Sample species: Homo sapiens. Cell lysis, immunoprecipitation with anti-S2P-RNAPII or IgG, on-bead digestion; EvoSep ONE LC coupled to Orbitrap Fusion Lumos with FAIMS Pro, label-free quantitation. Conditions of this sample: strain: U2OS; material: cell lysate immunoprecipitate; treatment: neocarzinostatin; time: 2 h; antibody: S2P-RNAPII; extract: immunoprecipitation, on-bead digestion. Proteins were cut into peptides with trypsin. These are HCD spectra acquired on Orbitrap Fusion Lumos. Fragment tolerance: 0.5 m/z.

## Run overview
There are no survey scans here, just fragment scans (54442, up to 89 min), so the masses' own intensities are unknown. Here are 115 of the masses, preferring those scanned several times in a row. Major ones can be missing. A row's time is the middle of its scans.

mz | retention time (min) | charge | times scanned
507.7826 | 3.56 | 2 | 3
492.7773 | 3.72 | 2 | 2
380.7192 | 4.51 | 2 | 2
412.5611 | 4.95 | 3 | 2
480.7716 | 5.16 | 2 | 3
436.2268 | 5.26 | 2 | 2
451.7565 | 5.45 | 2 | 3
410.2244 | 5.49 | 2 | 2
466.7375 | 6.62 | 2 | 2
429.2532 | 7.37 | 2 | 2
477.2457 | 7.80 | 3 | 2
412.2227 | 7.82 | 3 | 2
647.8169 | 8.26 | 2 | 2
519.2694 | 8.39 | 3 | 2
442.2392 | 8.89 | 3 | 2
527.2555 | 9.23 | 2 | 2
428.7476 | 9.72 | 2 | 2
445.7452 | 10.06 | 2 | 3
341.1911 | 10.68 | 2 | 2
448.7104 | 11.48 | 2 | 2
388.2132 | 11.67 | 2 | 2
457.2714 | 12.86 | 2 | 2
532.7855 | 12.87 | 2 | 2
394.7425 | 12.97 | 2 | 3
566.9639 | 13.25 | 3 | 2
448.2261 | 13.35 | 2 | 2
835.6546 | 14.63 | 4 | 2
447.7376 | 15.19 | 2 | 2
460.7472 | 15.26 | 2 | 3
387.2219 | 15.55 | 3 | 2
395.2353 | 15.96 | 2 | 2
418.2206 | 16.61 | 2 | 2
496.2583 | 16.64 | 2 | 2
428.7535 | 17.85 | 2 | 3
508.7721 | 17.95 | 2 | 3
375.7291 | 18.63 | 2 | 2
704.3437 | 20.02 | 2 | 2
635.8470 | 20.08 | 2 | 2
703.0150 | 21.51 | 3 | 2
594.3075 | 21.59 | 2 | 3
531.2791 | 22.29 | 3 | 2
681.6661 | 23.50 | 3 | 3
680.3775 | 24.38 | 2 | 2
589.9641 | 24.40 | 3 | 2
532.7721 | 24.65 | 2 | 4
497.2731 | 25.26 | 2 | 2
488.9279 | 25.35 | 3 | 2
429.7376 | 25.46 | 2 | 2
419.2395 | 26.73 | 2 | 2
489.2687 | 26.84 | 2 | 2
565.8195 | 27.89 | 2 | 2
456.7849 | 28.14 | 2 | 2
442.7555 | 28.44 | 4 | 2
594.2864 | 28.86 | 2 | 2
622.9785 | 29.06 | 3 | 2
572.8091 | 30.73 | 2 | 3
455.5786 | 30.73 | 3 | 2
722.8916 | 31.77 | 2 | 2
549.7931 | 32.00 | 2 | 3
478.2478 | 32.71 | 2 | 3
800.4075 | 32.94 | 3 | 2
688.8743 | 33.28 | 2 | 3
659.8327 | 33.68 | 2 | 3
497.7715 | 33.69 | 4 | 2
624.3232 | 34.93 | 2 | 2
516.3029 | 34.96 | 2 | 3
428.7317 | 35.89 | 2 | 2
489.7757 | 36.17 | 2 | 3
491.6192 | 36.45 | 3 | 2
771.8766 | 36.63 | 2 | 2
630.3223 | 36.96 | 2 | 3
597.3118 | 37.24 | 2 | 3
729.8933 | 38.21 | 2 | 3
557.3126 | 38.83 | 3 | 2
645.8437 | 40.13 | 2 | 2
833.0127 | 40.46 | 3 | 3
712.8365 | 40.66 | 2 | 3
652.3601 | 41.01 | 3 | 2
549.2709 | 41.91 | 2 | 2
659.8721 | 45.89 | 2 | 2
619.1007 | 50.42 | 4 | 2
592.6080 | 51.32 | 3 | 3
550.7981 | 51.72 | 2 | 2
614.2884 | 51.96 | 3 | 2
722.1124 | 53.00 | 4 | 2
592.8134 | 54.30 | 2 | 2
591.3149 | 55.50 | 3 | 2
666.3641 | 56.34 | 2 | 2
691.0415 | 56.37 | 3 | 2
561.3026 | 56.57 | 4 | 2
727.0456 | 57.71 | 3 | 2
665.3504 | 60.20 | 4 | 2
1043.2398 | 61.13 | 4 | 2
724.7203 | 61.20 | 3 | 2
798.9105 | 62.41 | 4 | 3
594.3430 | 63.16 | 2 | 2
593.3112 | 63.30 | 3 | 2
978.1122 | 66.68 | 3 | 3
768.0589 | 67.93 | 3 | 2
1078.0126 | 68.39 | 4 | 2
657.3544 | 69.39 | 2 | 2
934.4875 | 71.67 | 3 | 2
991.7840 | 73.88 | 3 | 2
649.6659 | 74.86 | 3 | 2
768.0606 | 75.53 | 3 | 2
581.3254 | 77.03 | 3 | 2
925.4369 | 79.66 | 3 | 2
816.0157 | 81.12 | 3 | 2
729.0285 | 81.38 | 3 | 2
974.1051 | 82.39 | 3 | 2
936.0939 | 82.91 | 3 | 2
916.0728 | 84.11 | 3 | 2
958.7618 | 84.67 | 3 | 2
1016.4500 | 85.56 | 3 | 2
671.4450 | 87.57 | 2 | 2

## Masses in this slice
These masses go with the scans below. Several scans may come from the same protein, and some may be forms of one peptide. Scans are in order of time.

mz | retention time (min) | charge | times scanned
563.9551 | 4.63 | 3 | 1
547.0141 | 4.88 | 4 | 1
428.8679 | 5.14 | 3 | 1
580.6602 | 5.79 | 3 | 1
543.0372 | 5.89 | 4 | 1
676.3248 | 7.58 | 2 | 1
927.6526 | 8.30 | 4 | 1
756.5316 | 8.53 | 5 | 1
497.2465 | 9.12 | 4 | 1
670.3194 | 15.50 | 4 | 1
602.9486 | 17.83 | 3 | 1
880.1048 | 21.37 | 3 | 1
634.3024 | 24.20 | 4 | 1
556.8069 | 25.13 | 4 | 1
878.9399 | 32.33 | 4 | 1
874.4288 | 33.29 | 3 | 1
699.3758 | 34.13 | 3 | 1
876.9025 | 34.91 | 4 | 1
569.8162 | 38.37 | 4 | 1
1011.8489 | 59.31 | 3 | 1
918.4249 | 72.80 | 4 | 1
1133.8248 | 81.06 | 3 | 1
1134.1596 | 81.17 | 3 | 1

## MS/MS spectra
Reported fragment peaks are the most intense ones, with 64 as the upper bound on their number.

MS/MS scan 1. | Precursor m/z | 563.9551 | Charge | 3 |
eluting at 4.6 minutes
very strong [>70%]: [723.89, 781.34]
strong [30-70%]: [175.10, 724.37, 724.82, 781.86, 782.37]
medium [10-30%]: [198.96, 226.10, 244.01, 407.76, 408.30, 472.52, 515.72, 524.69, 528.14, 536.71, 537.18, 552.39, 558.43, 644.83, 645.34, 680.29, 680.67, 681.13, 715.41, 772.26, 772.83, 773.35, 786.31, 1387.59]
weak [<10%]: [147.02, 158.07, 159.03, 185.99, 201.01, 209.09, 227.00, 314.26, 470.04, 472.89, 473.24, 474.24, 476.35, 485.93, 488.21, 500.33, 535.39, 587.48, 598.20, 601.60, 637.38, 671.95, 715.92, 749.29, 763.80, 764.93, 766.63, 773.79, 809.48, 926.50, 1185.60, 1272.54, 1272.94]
Call: KDSASEEEARVGAGKR (very high, 99%)
Peak identities: 158.07 is y1-NH3, 175.10 is y1, 226.10 is b2-H2O, 244.01 is b2, 407.76 is y8²⁺, 472.52 is y9²⁺, 488.21 is y5, 536.71 is y10²⁺, 552.39 is b10²⁺, 587.48 is y6, 644.83 is y12²⁺, 680.67 is y13²⁺, 723.89 is y14²⁺, 749.29 is b15-H2O²⁺, 772.83 is y15-NH3²⁺ or y15-H2O²⁺, 781.34 is y15²⁺, 926.50 is y9-NH3, 1387.59 is b14

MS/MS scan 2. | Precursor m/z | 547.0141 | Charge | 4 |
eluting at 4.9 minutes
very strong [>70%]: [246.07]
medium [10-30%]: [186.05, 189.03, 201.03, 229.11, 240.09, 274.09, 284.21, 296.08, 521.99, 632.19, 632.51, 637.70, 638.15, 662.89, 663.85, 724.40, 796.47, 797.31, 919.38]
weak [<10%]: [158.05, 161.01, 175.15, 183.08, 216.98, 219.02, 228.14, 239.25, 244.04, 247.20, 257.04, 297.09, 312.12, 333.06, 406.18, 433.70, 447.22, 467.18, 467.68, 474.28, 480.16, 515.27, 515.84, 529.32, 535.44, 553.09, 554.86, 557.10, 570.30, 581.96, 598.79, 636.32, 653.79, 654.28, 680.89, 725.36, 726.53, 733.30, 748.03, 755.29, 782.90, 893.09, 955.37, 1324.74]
Call: C(+57.02)ISEDQKYGGKGYEGKTHK (high, 90%)
Peak identities: 246.07 is a2, 274.09 is b2, 284.21 is y2, 333.06 is a3, 515.27 is y9-H2O²⁺, 570.30 is y5, 638.15 is y17³⁺, 733.30 is b6, 919.38 is y8, 1324.74 is y12

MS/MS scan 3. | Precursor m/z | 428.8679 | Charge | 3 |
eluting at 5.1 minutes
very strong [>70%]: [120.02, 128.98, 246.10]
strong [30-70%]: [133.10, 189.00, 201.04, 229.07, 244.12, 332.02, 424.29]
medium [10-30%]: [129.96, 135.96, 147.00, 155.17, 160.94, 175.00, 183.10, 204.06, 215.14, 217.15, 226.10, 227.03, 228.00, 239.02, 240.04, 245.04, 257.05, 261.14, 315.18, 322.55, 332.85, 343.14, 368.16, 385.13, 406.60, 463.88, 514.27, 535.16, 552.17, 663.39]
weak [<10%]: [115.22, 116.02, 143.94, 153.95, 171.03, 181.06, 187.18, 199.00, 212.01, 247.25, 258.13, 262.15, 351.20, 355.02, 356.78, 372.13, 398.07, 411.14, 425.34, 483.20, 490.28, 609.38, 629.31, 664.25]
Call: C(+57.02)ISEDQKYGGK (high, 95%)
Peak identities: 128.98 is y1-H2O, 133.10 is a1, 135.96 is imm. Y, 147.00 is y1, 204.06 is y2, 246.10 is a2, 261.14 is y3, 343.14 is b3-H2O, 398.07 is y7²⁺, 424.29 is y4, 425.34 is y4 13C, 490.28 is b4, 552.17 is y5

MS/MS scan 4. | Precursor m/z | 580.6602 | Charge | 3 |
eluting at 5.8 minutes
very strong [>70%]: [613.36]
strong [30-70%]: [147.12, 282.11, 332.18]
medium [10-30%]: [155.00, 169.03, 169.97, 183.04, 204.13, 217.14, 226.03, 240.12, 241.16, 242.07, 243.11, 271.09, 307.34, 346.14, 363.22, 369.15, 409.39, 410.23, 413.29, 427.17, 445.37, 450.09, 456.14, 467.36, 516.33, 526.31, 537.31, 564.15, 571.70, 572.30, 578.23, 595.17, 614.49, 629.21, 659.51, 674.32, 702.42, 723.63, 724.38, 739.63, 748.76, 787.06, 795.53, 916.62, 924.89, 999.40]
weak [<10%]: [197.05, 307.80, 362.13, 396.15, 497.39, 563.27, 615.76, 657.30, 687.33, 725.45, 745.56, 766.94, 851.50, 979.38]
Call: INKAVSEEQQPALKGK (very high, 99%)
Peak identities: 147.12 is y1, 204.13 is y2, 307.34 is b6²⁺ or y6²⁺, 332.18 is y3, 445.37 is y4, 516.33 is y5, 526.31 is b5, 613.36 is y6 or b6, 657.30 is y12²⁺, 724.38 is b7-H2O or y7-NH3

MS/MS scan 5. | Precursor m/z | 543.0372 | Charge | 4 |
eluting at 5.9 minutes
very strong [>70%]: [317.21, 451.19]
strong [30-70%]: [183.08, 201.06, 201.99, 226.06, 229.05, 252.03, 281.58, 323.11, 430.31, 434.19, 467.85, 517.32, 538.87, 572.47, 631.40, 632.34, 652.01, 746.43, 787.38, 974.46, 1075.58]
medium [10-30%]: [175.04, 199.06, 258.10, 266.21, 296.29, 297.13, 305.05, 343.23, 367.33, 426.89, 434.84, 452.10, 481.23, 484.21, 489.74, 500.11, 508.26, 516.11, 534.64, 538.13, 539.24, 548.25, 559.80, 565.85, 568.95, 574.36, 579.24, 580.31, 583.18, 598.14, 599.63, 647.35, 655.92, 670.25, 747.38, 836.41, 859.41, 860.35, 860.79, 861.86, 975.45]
Call: KANHKGSENKTDLDNSIGIK (very high, 99%)
Peak identities: 183.08 is b2-NH3, 226.06 is b4²⁺, 297.13 is b3-NH3, 317.21 is y3, 426.89 is b8²⁺, 430.31 is y4, 451.19 is b4, 452.10 is b4 13C, 517.32 is y5, 548.25 is b10²⁺, 579.24 is b5, 631.40 is y6, 632.34 is y6 13C, 655.92 is b12²⁺, 746.43 is y7, 747.38 is y7 13C, 859.41 is y8, 974.46 is y9, 975.45 is y9 13C, 1075.58 is y10

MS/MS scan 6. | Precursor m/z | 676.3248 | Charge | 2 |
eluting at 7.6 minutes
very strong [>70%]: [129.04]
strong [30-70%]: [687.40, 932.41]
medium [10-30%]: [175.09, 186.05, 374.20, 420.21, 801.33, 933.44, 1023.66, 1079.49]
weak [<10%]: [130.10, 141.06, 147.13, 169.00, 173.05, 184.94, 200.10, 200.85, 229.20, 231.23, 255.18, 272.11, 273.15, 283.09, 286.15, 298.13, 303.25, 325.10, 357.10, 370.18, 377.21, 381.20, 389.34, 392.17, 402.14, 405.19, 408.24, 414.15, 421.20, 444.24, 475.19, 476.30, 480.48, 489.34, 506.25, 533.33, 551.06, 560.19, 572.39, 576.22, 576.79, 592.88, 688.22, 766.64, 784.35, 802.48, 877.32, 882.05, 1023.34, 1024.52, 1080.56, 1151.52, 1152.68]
Call: SGKFMNPTDQAR (very high, 99%)
Peak identities: 175.09 is y1, 229.20 is y2-NH3, 255.18 is b3-H2O, 273.15 is b3, 357.10 is y3-NH3, 374.20 is y3, 392.17 is a4, 402.14 is b4-H2O, 420.21 is b4, 421.20 is b4 13C, 489.34 is y4, 533.33 is b5-H2O, 687.40 is y6, 688.22 is y6 13C, 784.35 is y7-NH3, 801.33 is y7, 802.48 is y7 13C, 932.41 is y8, 933.44 is y8 13C, 1079.49 is y9, 1080.56 is y9 13C

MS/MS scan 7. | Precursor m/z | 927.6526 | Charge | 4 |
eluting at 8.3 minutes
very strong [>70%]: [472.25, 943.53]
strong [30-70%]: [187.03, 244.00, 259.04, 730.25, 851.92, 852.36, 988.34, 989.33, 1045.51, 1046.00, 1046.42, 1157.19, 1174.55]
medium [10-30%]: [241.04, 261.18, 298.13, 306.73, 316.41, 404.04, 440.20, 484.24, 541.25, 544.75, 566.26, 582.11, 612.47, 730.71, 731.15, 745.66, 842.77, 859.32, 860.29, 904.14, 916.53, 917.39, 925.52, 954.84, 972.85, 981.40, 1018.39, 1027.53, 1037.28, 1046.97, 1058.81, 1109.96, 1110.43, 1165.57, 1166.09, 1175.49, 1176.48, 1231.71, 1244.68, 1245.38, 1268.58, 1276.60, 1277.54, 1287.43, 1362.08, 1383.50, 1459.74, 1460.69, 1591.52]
Call: KAEQGSEEEGEGEEEEEEGGESKADDPYAHLSKK (high, 90%)
Peak identities: 306.73 is y5²⁺, 440.20 is b4-NH3, 472.25 is y8²⁺, 612.47 is y5, 730.25 is b7, 745.66 is b14²⁺, 852.36 is y16²⁺, 859.32 is b8, 916.53 is y17²⁺, 925.52 is y8-H2O, 943.53 is y8, 954.84 is b27³⁺, 981.40 is y18²⁺, 988.34 is b9, 989.33 is b9 13C, 1027.53 is b10-H2O, 1045.51 is b10 or y19²⁺, 1058.81 is y9, 1109.96 is y20²⁺, 1165.57 is y21-H2O²⁺, 1174.55 is b11 or y21²⁺, 1231.71 is b12, 1244.68 is y11, 1383.50 is b26²⁺, 1459.74 is y13, 1460.69 is y13 13C

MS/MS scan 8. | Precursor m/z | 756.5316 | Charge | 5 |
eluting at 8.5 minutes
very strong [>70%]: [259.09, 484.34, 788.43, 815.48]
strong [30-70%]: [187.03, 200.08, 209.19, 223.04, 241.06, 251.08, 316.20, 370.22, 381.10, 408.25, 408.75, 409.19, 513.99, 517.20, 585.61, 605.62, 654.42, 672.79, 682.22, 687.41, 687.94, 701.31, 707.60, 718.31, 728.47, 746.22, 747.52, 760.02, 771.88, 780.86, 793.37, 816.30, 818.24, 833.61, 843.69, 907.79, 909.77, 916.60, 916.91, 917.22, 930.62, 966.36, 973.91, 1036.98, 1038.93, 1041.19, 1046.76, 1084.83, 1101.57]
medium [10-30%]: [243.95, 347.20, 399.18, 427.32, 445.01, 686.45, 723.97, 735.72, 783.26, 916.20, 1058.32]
Call: AKKAEQGSEEEGEGEEEEEEGGESKADDPYAHLSK (high, 90%)
Peak identities: 200.08 is b2, 347.20 is y3, 399.18 is b4, 484.34 is y4, 687.41 is b13²⁺, 718.31 is y6, 735.72 is b20³⁺, 783.26 is b8-NH3, 815.48 is y7, 816.30 is y7 13C, 909.77 is b17²⁺, 916.91 is y17²⁺, 930.62 is y8, 973.91 is b18²⁺, 1058.32 is b10

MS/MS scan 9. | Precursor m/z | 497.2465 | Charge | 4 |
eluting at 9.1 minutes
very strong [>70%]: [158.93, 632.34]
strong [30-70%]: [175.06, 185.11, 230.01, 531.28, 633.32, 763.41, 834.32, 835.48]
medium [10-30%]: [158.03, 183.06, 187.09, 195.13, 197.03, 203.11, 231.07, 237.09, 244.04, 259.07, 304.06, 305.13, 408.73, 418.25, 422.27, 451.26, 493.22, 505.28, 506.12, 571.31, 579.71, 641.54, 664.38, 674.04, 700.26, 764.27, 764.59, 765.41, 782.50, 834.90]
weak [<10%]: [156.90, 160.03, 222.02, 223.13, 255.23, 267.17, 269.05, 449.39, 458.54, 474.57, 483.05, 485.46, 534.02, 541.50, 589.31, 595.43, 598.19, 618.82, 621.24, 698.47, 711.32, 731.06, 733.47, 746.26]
Call: VC(+57.02)GAVMDTLKQHGAGAGGTR (low, 50%)
Peak identities: 175.06 is y1, 571.31 is y7-H2O or b18³⁺, 589.31 is y7, 763.41 is b15²⁺, 834.32 is b8

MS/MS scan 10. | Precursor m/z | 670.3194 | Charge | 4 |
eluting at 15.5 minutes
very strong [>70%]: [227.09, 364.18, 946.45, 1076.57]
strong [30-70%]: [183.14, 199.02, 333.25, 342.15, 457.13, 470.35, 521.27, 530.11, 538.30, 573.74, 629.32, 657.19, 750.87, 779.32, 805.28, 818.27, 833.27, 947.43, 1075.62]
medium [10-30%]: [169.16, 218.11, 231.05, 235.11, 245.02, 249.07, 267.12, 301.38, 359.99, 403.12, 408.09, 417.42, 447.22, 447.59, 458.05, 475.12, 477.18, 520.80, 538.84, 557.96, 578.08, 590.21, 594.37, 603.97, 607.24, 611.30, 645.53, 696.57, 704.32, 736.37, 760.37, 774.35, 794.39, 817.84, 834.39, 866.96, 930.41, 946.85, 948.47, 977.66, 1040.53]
Call: LPEHPEGGEPEDDEAPAKGKFNWK picked at isotope +1 (high, 90%)
Peak identities: 183.14 is a2, 333.25 is y2, 447.22 is y3, 477.18 is b4, 538.30 is y9²⁺, 594.37 is y4, 760.37 is b7, 779.32 is y6, 818.27 is y14²⁺, 946.45 is b9, 1075.62 is y9

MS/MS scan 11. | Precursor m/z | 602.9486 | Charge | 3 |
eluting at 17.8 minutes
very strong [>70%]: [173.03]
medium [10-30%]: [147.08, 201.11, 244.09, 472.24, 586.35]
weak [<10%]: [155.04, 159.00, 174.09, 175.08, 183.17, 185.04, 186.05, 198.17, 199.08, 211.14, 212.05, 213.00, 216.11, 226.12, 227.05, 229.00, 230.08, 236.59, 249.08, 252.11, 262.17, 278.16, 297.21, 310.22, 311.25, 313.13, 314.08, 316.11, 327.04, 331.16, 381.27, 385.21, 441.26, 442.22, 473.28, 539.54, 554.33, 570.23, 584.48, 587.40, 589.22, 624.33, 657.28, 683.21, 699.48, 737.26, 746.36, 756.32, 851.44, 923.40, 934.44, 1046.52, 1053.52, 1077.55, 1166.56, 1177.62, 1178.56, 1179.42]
Call: SLDGASVNENHEIYMK (very high, 99%)
Peak identities: 147.08 is y1, 173.03 is a2, 183.17 is b2-H2O, 201.11 is b2, 278.16 is y2, 316.11 is b3, 441.26 is y3, 554.33 is y4, 589.22 is y9²⁺, 746.36 is y13²⁺, 934.44 is y7, 1177.62 is y9, 1178.56 is y9 13C

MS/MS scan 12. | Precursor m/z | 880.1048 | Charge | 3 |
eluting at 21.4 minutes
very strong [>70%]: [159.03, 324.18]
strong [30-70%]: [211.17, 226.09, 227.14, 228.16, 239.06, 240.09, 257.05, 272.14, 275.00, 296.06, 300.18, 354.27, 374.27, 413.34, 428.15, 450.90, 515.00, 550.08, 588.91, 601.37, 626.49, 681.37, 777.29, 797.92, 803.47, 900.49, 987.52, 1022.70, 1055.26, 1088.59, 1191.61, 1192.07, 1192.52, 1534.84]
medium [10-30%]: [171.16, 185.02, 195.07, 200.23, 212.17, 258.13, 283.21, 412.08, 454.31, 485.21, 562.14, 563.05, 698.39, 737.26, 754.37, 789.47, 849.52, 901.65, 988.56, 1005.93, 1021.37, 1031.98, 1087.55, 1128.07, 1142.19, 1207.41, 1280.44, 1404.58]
Call: QQPPEPEWIGDGESTSPSDKVVKK (high, 90%)
Peak identities: 159.03 is imm. W, 239.06 is b2-H2O, 257.05 is b2, 354.27 is b3, 374.27 is y3, 450.90 is y8²⁺, 562.14 is b5-H2O, 601.37 is y5, 681.37 is y13²⁺, 698.39 is y6-H2O, 803.47 is y7, 900.49 is y8, 901.65 is y8 13C, 987.52 is y9, 988.56 is y9 13C, 1087.55 is b9-H2O, 1088.59 is y10, 1192.07 is y22²⁺

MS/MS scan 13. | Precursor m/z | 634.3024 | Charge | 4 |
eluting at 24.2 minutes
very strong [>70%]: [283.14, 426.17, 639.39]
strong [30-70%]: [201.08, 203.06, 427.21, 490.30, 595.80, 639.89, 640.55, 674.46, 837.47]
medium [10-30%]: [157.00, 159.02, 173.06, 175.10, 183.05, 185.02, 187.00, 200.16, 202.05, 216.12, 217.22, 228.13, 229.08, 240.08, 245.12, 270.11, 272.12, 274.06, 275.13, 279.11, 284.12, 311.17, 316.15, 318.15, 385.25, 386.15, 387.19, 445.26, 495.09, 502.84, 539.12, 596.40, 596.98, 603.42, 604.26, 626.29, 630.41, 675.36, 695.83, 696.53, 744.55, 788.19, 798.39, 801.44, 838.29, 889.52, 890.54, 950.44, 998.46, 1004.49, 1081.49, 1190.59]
Call: FYDLSDSDSNLSGEDSKALSQKK (very high, 99%)
Peak identities: 275.13 is y2, 283.14 is a2, 311.17 is b2, 385.25 is y3-H2O, 426.17 is b3, 427.21 is b3 13C, 445.26 is y8²⁺, 490.30 is y4, 502.84 is y9²⁺, 539.12 is b4, 595.80 is y11²⁺, 603.42 is y5, 626.29 is b5, 639.39 is y12²⁺, 674.46 is y6, 675.36 is y6 13C, 695.83 is y13²⁺, 889.52 is y8, 890.54 is y8 13C, 998.46 is y19²⁺, 1004.49 is y9, 1190.59 is y11

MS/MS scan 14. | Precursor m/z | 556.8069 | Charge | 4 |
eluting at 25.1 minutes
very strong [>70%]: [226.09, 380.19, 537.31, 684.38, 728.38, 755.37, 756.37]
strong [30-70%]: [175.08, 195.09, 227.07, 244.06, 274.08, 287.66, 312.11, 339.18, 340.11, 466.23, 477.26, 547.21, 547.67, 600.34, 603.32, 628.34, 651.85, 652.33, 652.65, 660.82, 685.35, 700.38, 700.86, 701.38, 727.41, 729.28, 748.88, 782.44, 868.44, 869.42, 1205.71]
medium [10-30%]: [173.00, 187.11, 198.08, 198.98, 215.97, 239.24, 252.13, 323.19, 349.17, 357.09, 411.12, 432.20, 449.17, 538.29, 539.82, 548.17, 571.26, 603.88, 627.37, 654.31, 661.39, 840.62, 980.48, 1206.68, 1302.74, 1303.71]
Call: KPPGPPPGPPPPQVVQMYGRK (very high, 99%)
Peak identities: 198.08 is a2, 226.09 is b2, 239.24 is b5²⁺, 287.66 is b6²⁺, 323.19 is b3, 380.19 is b4, 477.26 is b5, 603.32 is y10²⁺, 651.85 is y11²⁺, 654.31 is y5, 700.86 is y12²⁺, 728.38 is b8, 748.88 is y13²⁺, 782.44 is y6, 980.48 is y8, 1205.71 is y10, 1206.68 is y10 13C, 1302.74 is y11, 1303.71 is y11 13C

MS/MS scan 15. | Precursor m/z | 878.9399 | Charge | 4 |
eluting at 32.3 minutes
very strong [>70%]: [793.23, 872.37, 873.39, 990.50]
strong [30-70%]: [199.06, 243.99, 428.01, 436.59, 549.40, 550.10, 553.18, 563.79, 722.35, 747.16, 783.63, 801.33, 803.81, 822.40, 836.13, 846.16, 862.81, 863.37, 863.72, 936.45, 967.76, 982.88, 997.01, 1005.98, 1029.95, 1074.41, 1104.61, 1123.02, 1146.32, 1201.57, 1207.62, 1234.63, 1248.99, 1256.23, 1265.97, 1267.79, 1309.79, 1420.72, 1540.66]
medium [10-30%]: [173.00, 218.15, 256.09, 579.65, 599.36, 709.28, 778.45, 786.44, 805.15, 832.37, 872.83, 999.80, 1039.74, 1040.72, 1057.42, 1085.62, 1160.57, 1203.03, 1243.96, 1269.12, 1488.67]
Call: no confident match

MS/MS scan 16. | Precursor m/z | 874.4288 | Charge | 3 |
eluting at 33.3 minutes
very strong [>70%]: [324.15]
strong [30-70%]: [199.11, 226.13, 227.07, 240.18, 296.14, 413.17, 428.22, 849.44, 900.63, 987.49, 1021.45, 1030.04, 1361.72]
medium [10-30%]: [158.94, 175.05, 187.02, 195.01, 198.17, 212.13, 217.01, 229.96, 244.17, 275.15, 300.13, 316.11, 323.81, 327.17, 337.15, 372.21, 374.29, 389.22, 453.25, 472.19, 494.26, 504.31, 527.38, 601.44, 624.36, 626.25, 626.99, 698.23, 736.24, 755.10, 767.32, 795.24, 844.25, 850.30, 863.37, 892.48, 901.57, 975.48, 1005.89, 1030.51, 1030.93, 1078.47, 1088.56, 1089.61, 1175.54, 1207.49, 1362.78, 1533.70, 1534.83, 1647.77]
Against scan 12, the neutral mass is about 17.03 Da lighter. Recurring here: scan 12's y3, y5, y8 and y9. Moved by the same mass: scan 12's b2 to 240.18, b3 to 337.15.
Call: (-17.03)-QQPPEPEWIGDGESTSPSDKVVKK (very high, 99%)
Peak identities: 158.94 is imm. W, 212.13 is a2, 240.18 is b2, 275.15 is y2, 337.15 is b3, 374.29 is y3, 494.26 is y9²⁺, 601.44 is y5, 767.32 is b14²⁺ or y15²⁺, 900.63 is y8, 901.57 is y8 13C, 975.48 is b8, 987.49 is y9, 1030.04 is y19²⁺, 1088.56 is y10 or b9, 1175.54 is y11, 1361.72 is y13, 1362.78 is y13 13C, 1533.70 is b14 or y15

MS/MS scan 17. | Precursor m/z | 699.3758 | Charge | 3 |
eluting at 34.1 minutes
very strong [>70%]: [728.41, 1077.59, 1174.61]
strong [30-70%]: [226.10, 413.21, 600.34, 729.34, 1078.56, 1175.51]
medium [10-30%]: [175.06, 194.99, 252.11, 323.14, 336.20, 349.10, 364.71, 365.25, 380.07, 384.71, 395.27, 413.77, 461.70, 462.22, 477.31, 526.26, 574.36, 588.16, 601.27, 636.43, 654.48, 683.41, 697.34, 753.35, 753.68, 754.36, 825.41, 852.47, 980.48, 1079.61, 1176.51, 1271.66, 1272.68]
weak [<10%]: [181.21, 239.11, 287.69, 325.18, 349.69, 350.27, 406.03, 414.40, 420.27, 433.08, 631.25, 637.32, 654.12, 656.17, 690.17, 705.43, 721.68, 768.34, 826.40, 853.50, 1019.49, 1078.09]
Relative to scan 14, this peptide measures about 128.09 Da lighter. Recurring here: scan 14's b2, b3, b5, b5²⁺, b6²⁺ and b8. Moved by the same mass, divided by the ion's charge: scan 14's y5 to 526.26 (y4 here), y8 to 852.47 (y7 here), y10 to 1077.59 (y9 here), y11 to 1174.61 (y10 here), y12²⁺ to 636.43 (y11²⁺ here).
Call: KPPGPPPGPPPPQVVQMYGR (very high, 98%)
Peak identities: 175.06 is y1, 226.10 is b2, 239.11 is b5²⁺, 287.69 is b6²⁺, 323.14 is b3, 336.20 is b7²⁺, 364.71 is b8²⁺, 395.27 is y3, 413.21 is b9²⁺, 461.70 is b10²⁺, 477.31 is b5, 526.26 is y4, 574.36 is b6, 636.43 is y11²⁺, 728.41 is b8, 729.34 is b8 13C, 753.35 is y6, 825.41 is b9, 826.40 is b9 13C, 852.47 is y7, 853.50 is y7 13C, 980.48 is y8, 1019.49 is b11, 1077.59 is y9, 1174.61 is y10, 1271.66 is y11, 1272.68 is y11 13C

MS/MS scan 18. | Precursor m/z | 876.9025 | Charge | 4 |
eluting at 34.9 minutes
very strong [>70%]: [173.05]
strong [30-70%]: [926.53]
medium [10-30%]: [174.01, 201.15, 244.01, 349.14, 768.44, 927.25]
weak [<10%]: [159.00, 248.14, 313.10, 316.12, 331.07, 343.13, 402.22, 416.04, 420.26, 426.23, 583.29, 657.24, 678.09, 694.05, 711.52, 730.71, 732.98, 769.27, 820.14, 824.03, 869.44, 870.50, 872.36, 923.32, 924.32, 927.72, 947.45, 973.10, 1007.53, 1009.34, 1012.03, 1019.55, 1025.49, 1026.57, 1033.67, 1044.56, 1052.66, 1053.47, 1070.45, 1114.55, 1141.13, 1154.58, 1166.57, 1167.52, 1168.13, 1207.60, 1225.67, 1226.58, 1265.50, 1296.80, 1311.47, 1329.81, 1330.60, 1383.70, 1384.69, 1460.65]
Call: SLDGASVNENHEIYMKDSMSAAEVGTGQYATTK (very high, 99%)
Peak identities: 173.05 is a2, 201.15 is b2, 248.14 is y2, 316.12 is b3, 349.14 is y3, 402.22 is y4-H2O, 420.26 is y4, 426.23 is b5-H2O, 583.29 is y5, 711.52 is y6, 768.44 is y7, 769.27 is y7 13C, 869.44 is y8, 926.53 is y9, 1007.53 is y10-H2O, 1025.49 is y10, 1026.57 is y10 13C, 1154.58 is y11, 1207.60 is y12-H2O, 1225.67 is y12, 1296.80 is y13, 1383.70 is y14, 1384.69 is y14 13C

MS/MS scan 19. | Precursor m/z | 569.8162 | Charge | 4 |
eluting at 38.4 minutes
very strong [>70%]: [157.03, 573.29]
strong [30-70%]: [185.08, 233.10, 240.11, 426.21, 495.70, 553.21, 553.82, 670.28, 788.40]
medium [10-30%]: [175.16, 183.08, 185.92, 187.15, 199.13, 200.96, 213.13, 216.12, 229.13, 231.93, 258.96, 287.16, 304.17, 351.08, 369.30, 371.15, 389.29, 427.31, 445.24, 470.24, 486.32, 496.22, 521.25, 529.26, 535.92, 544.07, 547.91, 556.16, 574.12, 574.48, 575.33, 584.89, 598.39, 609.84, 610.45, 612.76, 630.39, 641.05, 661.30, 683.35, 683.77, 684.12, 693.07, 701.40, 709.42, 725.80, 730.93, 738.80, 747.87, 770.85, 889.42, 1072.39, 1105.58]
Call: ALEKIDLKFIDTTSKFGHGR (very high, 99%)
Peak identities: 157.03 is a2 or y1-H2O, 175.16 is y1, 185.08 is b2, 287.16 is y5²⁺, 369.30 is y3 or y10³⁺, 426.21 is y4, 427.31 is y4 13C, 445.24 is y8²⁺, 495.70 is y9²⁺, 553.21 is y10²⁺, 573.29 is y5, 574.12 is y5 13C, 609.84 is y11²⁺, 670.28 is b6, 683.35 is y12²⁺ or y6-H2O, 701.40 is y6, 747.87 is y13²⁺, 788.40 is y7, 889.42 is y8, 1105.58 is y10

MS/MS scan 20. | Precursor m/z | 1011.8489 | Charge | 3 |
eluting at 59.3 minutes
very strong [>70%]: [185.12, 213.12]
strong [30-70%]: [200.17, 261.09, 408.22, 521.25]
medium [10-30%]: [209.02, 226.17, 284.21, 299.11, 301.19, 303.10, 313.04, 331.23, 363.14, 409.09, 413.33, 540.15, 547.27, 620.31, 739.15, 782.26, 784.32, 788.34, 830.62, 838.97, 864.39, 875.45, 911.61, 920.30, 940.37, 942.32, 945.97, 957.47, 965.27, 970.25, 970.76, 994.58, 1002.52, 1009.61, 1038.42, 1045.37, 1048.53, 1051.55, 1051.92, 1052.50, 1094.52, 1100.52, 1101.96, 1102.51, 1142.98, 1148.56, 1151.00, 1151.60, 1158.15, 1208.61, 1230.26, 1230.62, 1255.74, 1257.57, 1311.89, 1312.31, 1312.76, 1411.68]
Call: VLAQYYTVTDEHHRSEEELLVIFNK (very high, 99%)
Peak identities: 185.12 is a2, 213.12 is b2, 261.09 is y2, 284.21 is b3, 408.22 is y3, 409.09 is y3 13C, 521.25 is y4, 547.27 is a5, 620.31 is y5, 739.15 is y12²⁺, 940.37 is y15²⁺, 1048.53 is y17²⁺, 1094.52 is b18²⁺, 1148.56 is y19²⁺, 1151.00 is b19²⁺, 1230.26 is y20²⁺, 1257.57 is b21²⁺, 1311.89 is y21²⁺, 1411.68 is y23²⁺

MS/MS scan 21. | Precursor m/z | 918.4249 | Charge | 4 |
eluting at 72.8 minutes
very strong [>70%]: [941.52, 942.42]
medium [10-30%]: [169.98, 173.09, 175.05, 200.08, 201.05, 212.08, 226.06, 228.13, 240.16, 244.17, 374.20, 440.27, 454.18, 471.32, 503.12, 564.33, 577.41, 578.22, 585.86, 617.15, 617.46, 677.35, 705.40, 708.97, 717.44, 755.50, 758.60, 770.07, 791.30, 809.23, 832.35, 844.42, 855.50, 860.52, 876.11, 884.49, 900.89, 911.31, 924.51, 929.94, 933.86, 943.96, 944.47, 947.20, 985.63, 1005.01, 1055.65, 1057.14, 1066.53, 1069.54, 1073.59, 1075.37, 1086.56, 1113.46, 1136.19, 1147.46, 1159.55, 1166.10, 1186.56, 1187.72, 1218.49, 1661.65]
Call: unassigned

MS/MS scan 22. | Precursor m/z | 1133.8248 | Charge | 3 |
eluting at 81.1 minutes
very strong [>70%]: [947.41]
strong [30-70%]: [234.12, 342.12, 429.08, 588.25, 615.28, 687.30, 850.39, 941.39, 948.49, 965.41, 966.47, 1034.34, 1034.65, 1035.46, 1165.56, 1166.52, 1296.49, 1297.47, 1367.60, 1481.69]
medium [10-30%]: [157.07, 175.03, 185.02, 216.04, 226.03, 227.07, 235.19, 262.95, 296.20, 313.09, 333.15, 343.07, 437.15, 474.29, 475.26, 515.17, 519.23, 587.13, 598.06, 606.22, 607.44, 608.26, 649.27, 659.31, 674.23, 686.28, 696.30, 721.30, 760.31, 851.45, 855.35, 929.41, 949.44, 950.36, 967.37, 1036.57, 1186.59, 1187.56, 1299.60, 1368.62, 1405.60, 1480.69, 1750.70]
Call: GNREMVYDC(+57.02)TSSSFDGIIAMMSPEDSWVSK (very high, 99%)
Peak identities: 216.04 is y2-H2O, 234.12 is y2, 333.15 is y3, 474.29 is y8²⁺ or b8-H2O²⁺, 519.23 is y4, 588.25 is b5, 606.22 is y5, 659.31 is a6, 687.30 is b6, 721.30 is y6, 850.39 is y7 or b7, 929.41 is y8-H2O, 947.41 is y8, 948.49 is y8 13C, 965.41 is b8, 966.47 is b8 13C, 1034.34 is y9, 1165.56 is y10, 1296.49 is y11, 1367.60 is y12, 1368.62 is y12 13C, 1480.69 is y13

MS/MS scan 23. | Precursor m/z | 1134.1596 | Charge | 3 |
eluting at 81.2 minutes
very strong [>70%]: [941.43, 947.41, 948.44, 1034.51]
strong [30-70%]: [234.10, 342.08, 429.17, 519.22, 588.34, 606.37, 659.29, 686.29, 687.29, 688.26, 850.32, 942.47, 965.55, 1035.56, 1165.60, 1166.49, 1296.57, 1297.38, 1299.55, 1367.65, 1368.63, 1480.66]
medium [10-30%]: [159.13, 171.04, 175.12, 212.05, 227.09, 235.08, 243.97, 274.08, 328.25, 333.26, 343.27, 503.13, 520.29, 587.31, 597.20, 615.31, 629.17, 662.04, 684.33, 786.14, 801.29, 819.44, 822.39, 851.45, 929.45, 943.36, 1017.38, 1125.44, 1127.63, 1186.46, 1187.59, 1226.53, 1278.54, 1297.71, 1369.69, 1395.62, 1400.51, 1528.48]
Call: GNREMVYDC(+57.02)TSSSFDGIIAMMSPEDSWVSK picked at isotope +1 (very high, 99%)
Peak identities: 159.13 is imm. W, 234.10 is y2, 328.25 is b3, 333.26 is y3, 519.22 is y4, 588.34 is b5, 606.37 is y5, 684.33 is y12²⁺, 687.29 is b6, 822.39 is a7, 850.32 is y7 or b7, 929.45 is y8-H2O, 947.41 is y8, 965.55 is b8, 1017.38 is b18²⁺ or y9-NH3, 1034.51 is y9, 1035.56 is y9 13C, 1125.44 is b9, 1165.60 is y10, 1226.53 is b10, 1278.54 is y11-H2O, 1296.57 is y11, 1297.38 is y11 13C, 1367.65 is y12, 1368.63 is y12 13C, 1400.51 is b12, 1480.66 is y13

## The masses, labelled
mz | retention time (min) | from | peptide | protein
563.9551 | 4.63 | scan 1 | KDSASEEEARVGAGKR | LYAR
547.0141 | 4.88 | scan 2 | C(+57.02)ISEDQKYGGKGYEGKTHK | LYAR
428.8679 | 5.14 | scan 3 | C(+57.02)ISEDQKYGGK | LYAR
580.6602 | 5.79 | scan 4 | INKAVSEEQQPALKGK | ABCF1
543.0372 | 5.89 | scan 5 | KANHKGSENKTDLDNSIGIK | ESF1
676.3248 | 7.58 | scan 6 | SGKFMNPTDQAR | WBP11
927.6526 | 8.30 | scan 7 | KAEQGSEEEGEGEEEEEEGGESKADDPYAHLSKK | ABCF1
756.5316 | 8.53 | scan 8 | AKKAEQGSEEEGEGEEEEEEGGESKADDPYAHLSK | ABCF1
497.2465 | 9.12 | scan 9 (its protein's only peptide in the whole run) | VC(+57.02)GAVMDTLKQHGAGAGGTR (uncertain) | ALAS1, if the peptide is right (rests on one peptide)
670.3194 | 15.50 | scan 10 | LPEHPEGGEPEDDEAPAKGKFNWK picked at isotope +1 | LYAR
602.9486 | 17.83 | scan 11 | SLDGASVNENHEIYMK | EPB41L3 (or a close relative)
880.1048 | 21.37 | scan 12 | QQPPEPEWIGDGESTSPSDKVVKK | ABCF1
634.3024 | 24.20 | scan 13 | FYDLSDSDSNLSGEDSKALSQKK | ESF1
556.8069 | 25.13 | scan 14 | KPPGPPPGPPPPQVVQMYGRK | WBP11
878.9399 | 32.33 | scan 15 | not assigned | -
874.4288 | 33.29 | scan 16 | (-17.03)-QQPPEPEWIGDGESTSPSDKVVKK | ABCF1
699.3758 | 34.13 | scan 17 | KPPGPPPGPPPPQVVQMYGR | WBP11
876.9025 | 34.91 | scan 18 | SLDGASVNENHEIYMKDSMSAAEVGTGQYATTK | EPB41L3 (or a close relative)
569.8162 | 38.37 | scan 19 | ALEKIDLKFIDTTSKFGHGR | RPL3
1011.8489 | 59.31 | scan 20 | VLAQYYTVTDEHHRSEEELLVIFNK | LYAR
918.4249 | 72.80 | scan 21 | not assigned | -
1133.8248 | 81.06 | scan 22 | GNREMVYDC(+57.02)TSSSFDGIIAMMSPEDSWVSK | SUPT4H1
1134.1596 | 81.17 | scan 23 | GNREMVYDC(+57.02)TSSSFDGIIAMMSPEDSWVSK picked at isotope +1 | SUPT4H1

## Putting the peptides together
- Scans 1, 2, 3, 10 and 20: 5 peptides of Cell growth-regulating nucleolar protein (LYAR, Q9NX58). These scans cover residues 51-69, 256-271, 289-312 and 336-360 of its 379 residues.
- Scans 4, 7, 8, 12 and 16: 4 peptides of ATP-binding cassette sub-family F member 1 (ABCF1, Q8NE71). These scans cover residues 7-30, 161-176 and 221-256 of its 845 residues.
- Scans 5 and 13: 2 peptides of ESF1 homolog (ESF1, Q9H501). These scans cover residues 71-93 and 119-138 of its 851 residues.
- Scans 6, 14 and 17: 3 peptides of WW domain-binding protein 11 (WBP11, Q9Y2W2). These scans cover residues 11-22 and 198-218 of its 641 residues.
- Scans 11 and 18: 2 peptides of Isoform 2 of Band 4.1-like protein 3 (EPB41L3, Q9Y2J2-2). These scans cover residues 443-475 of its 865 residues. Each could also come from a close relative.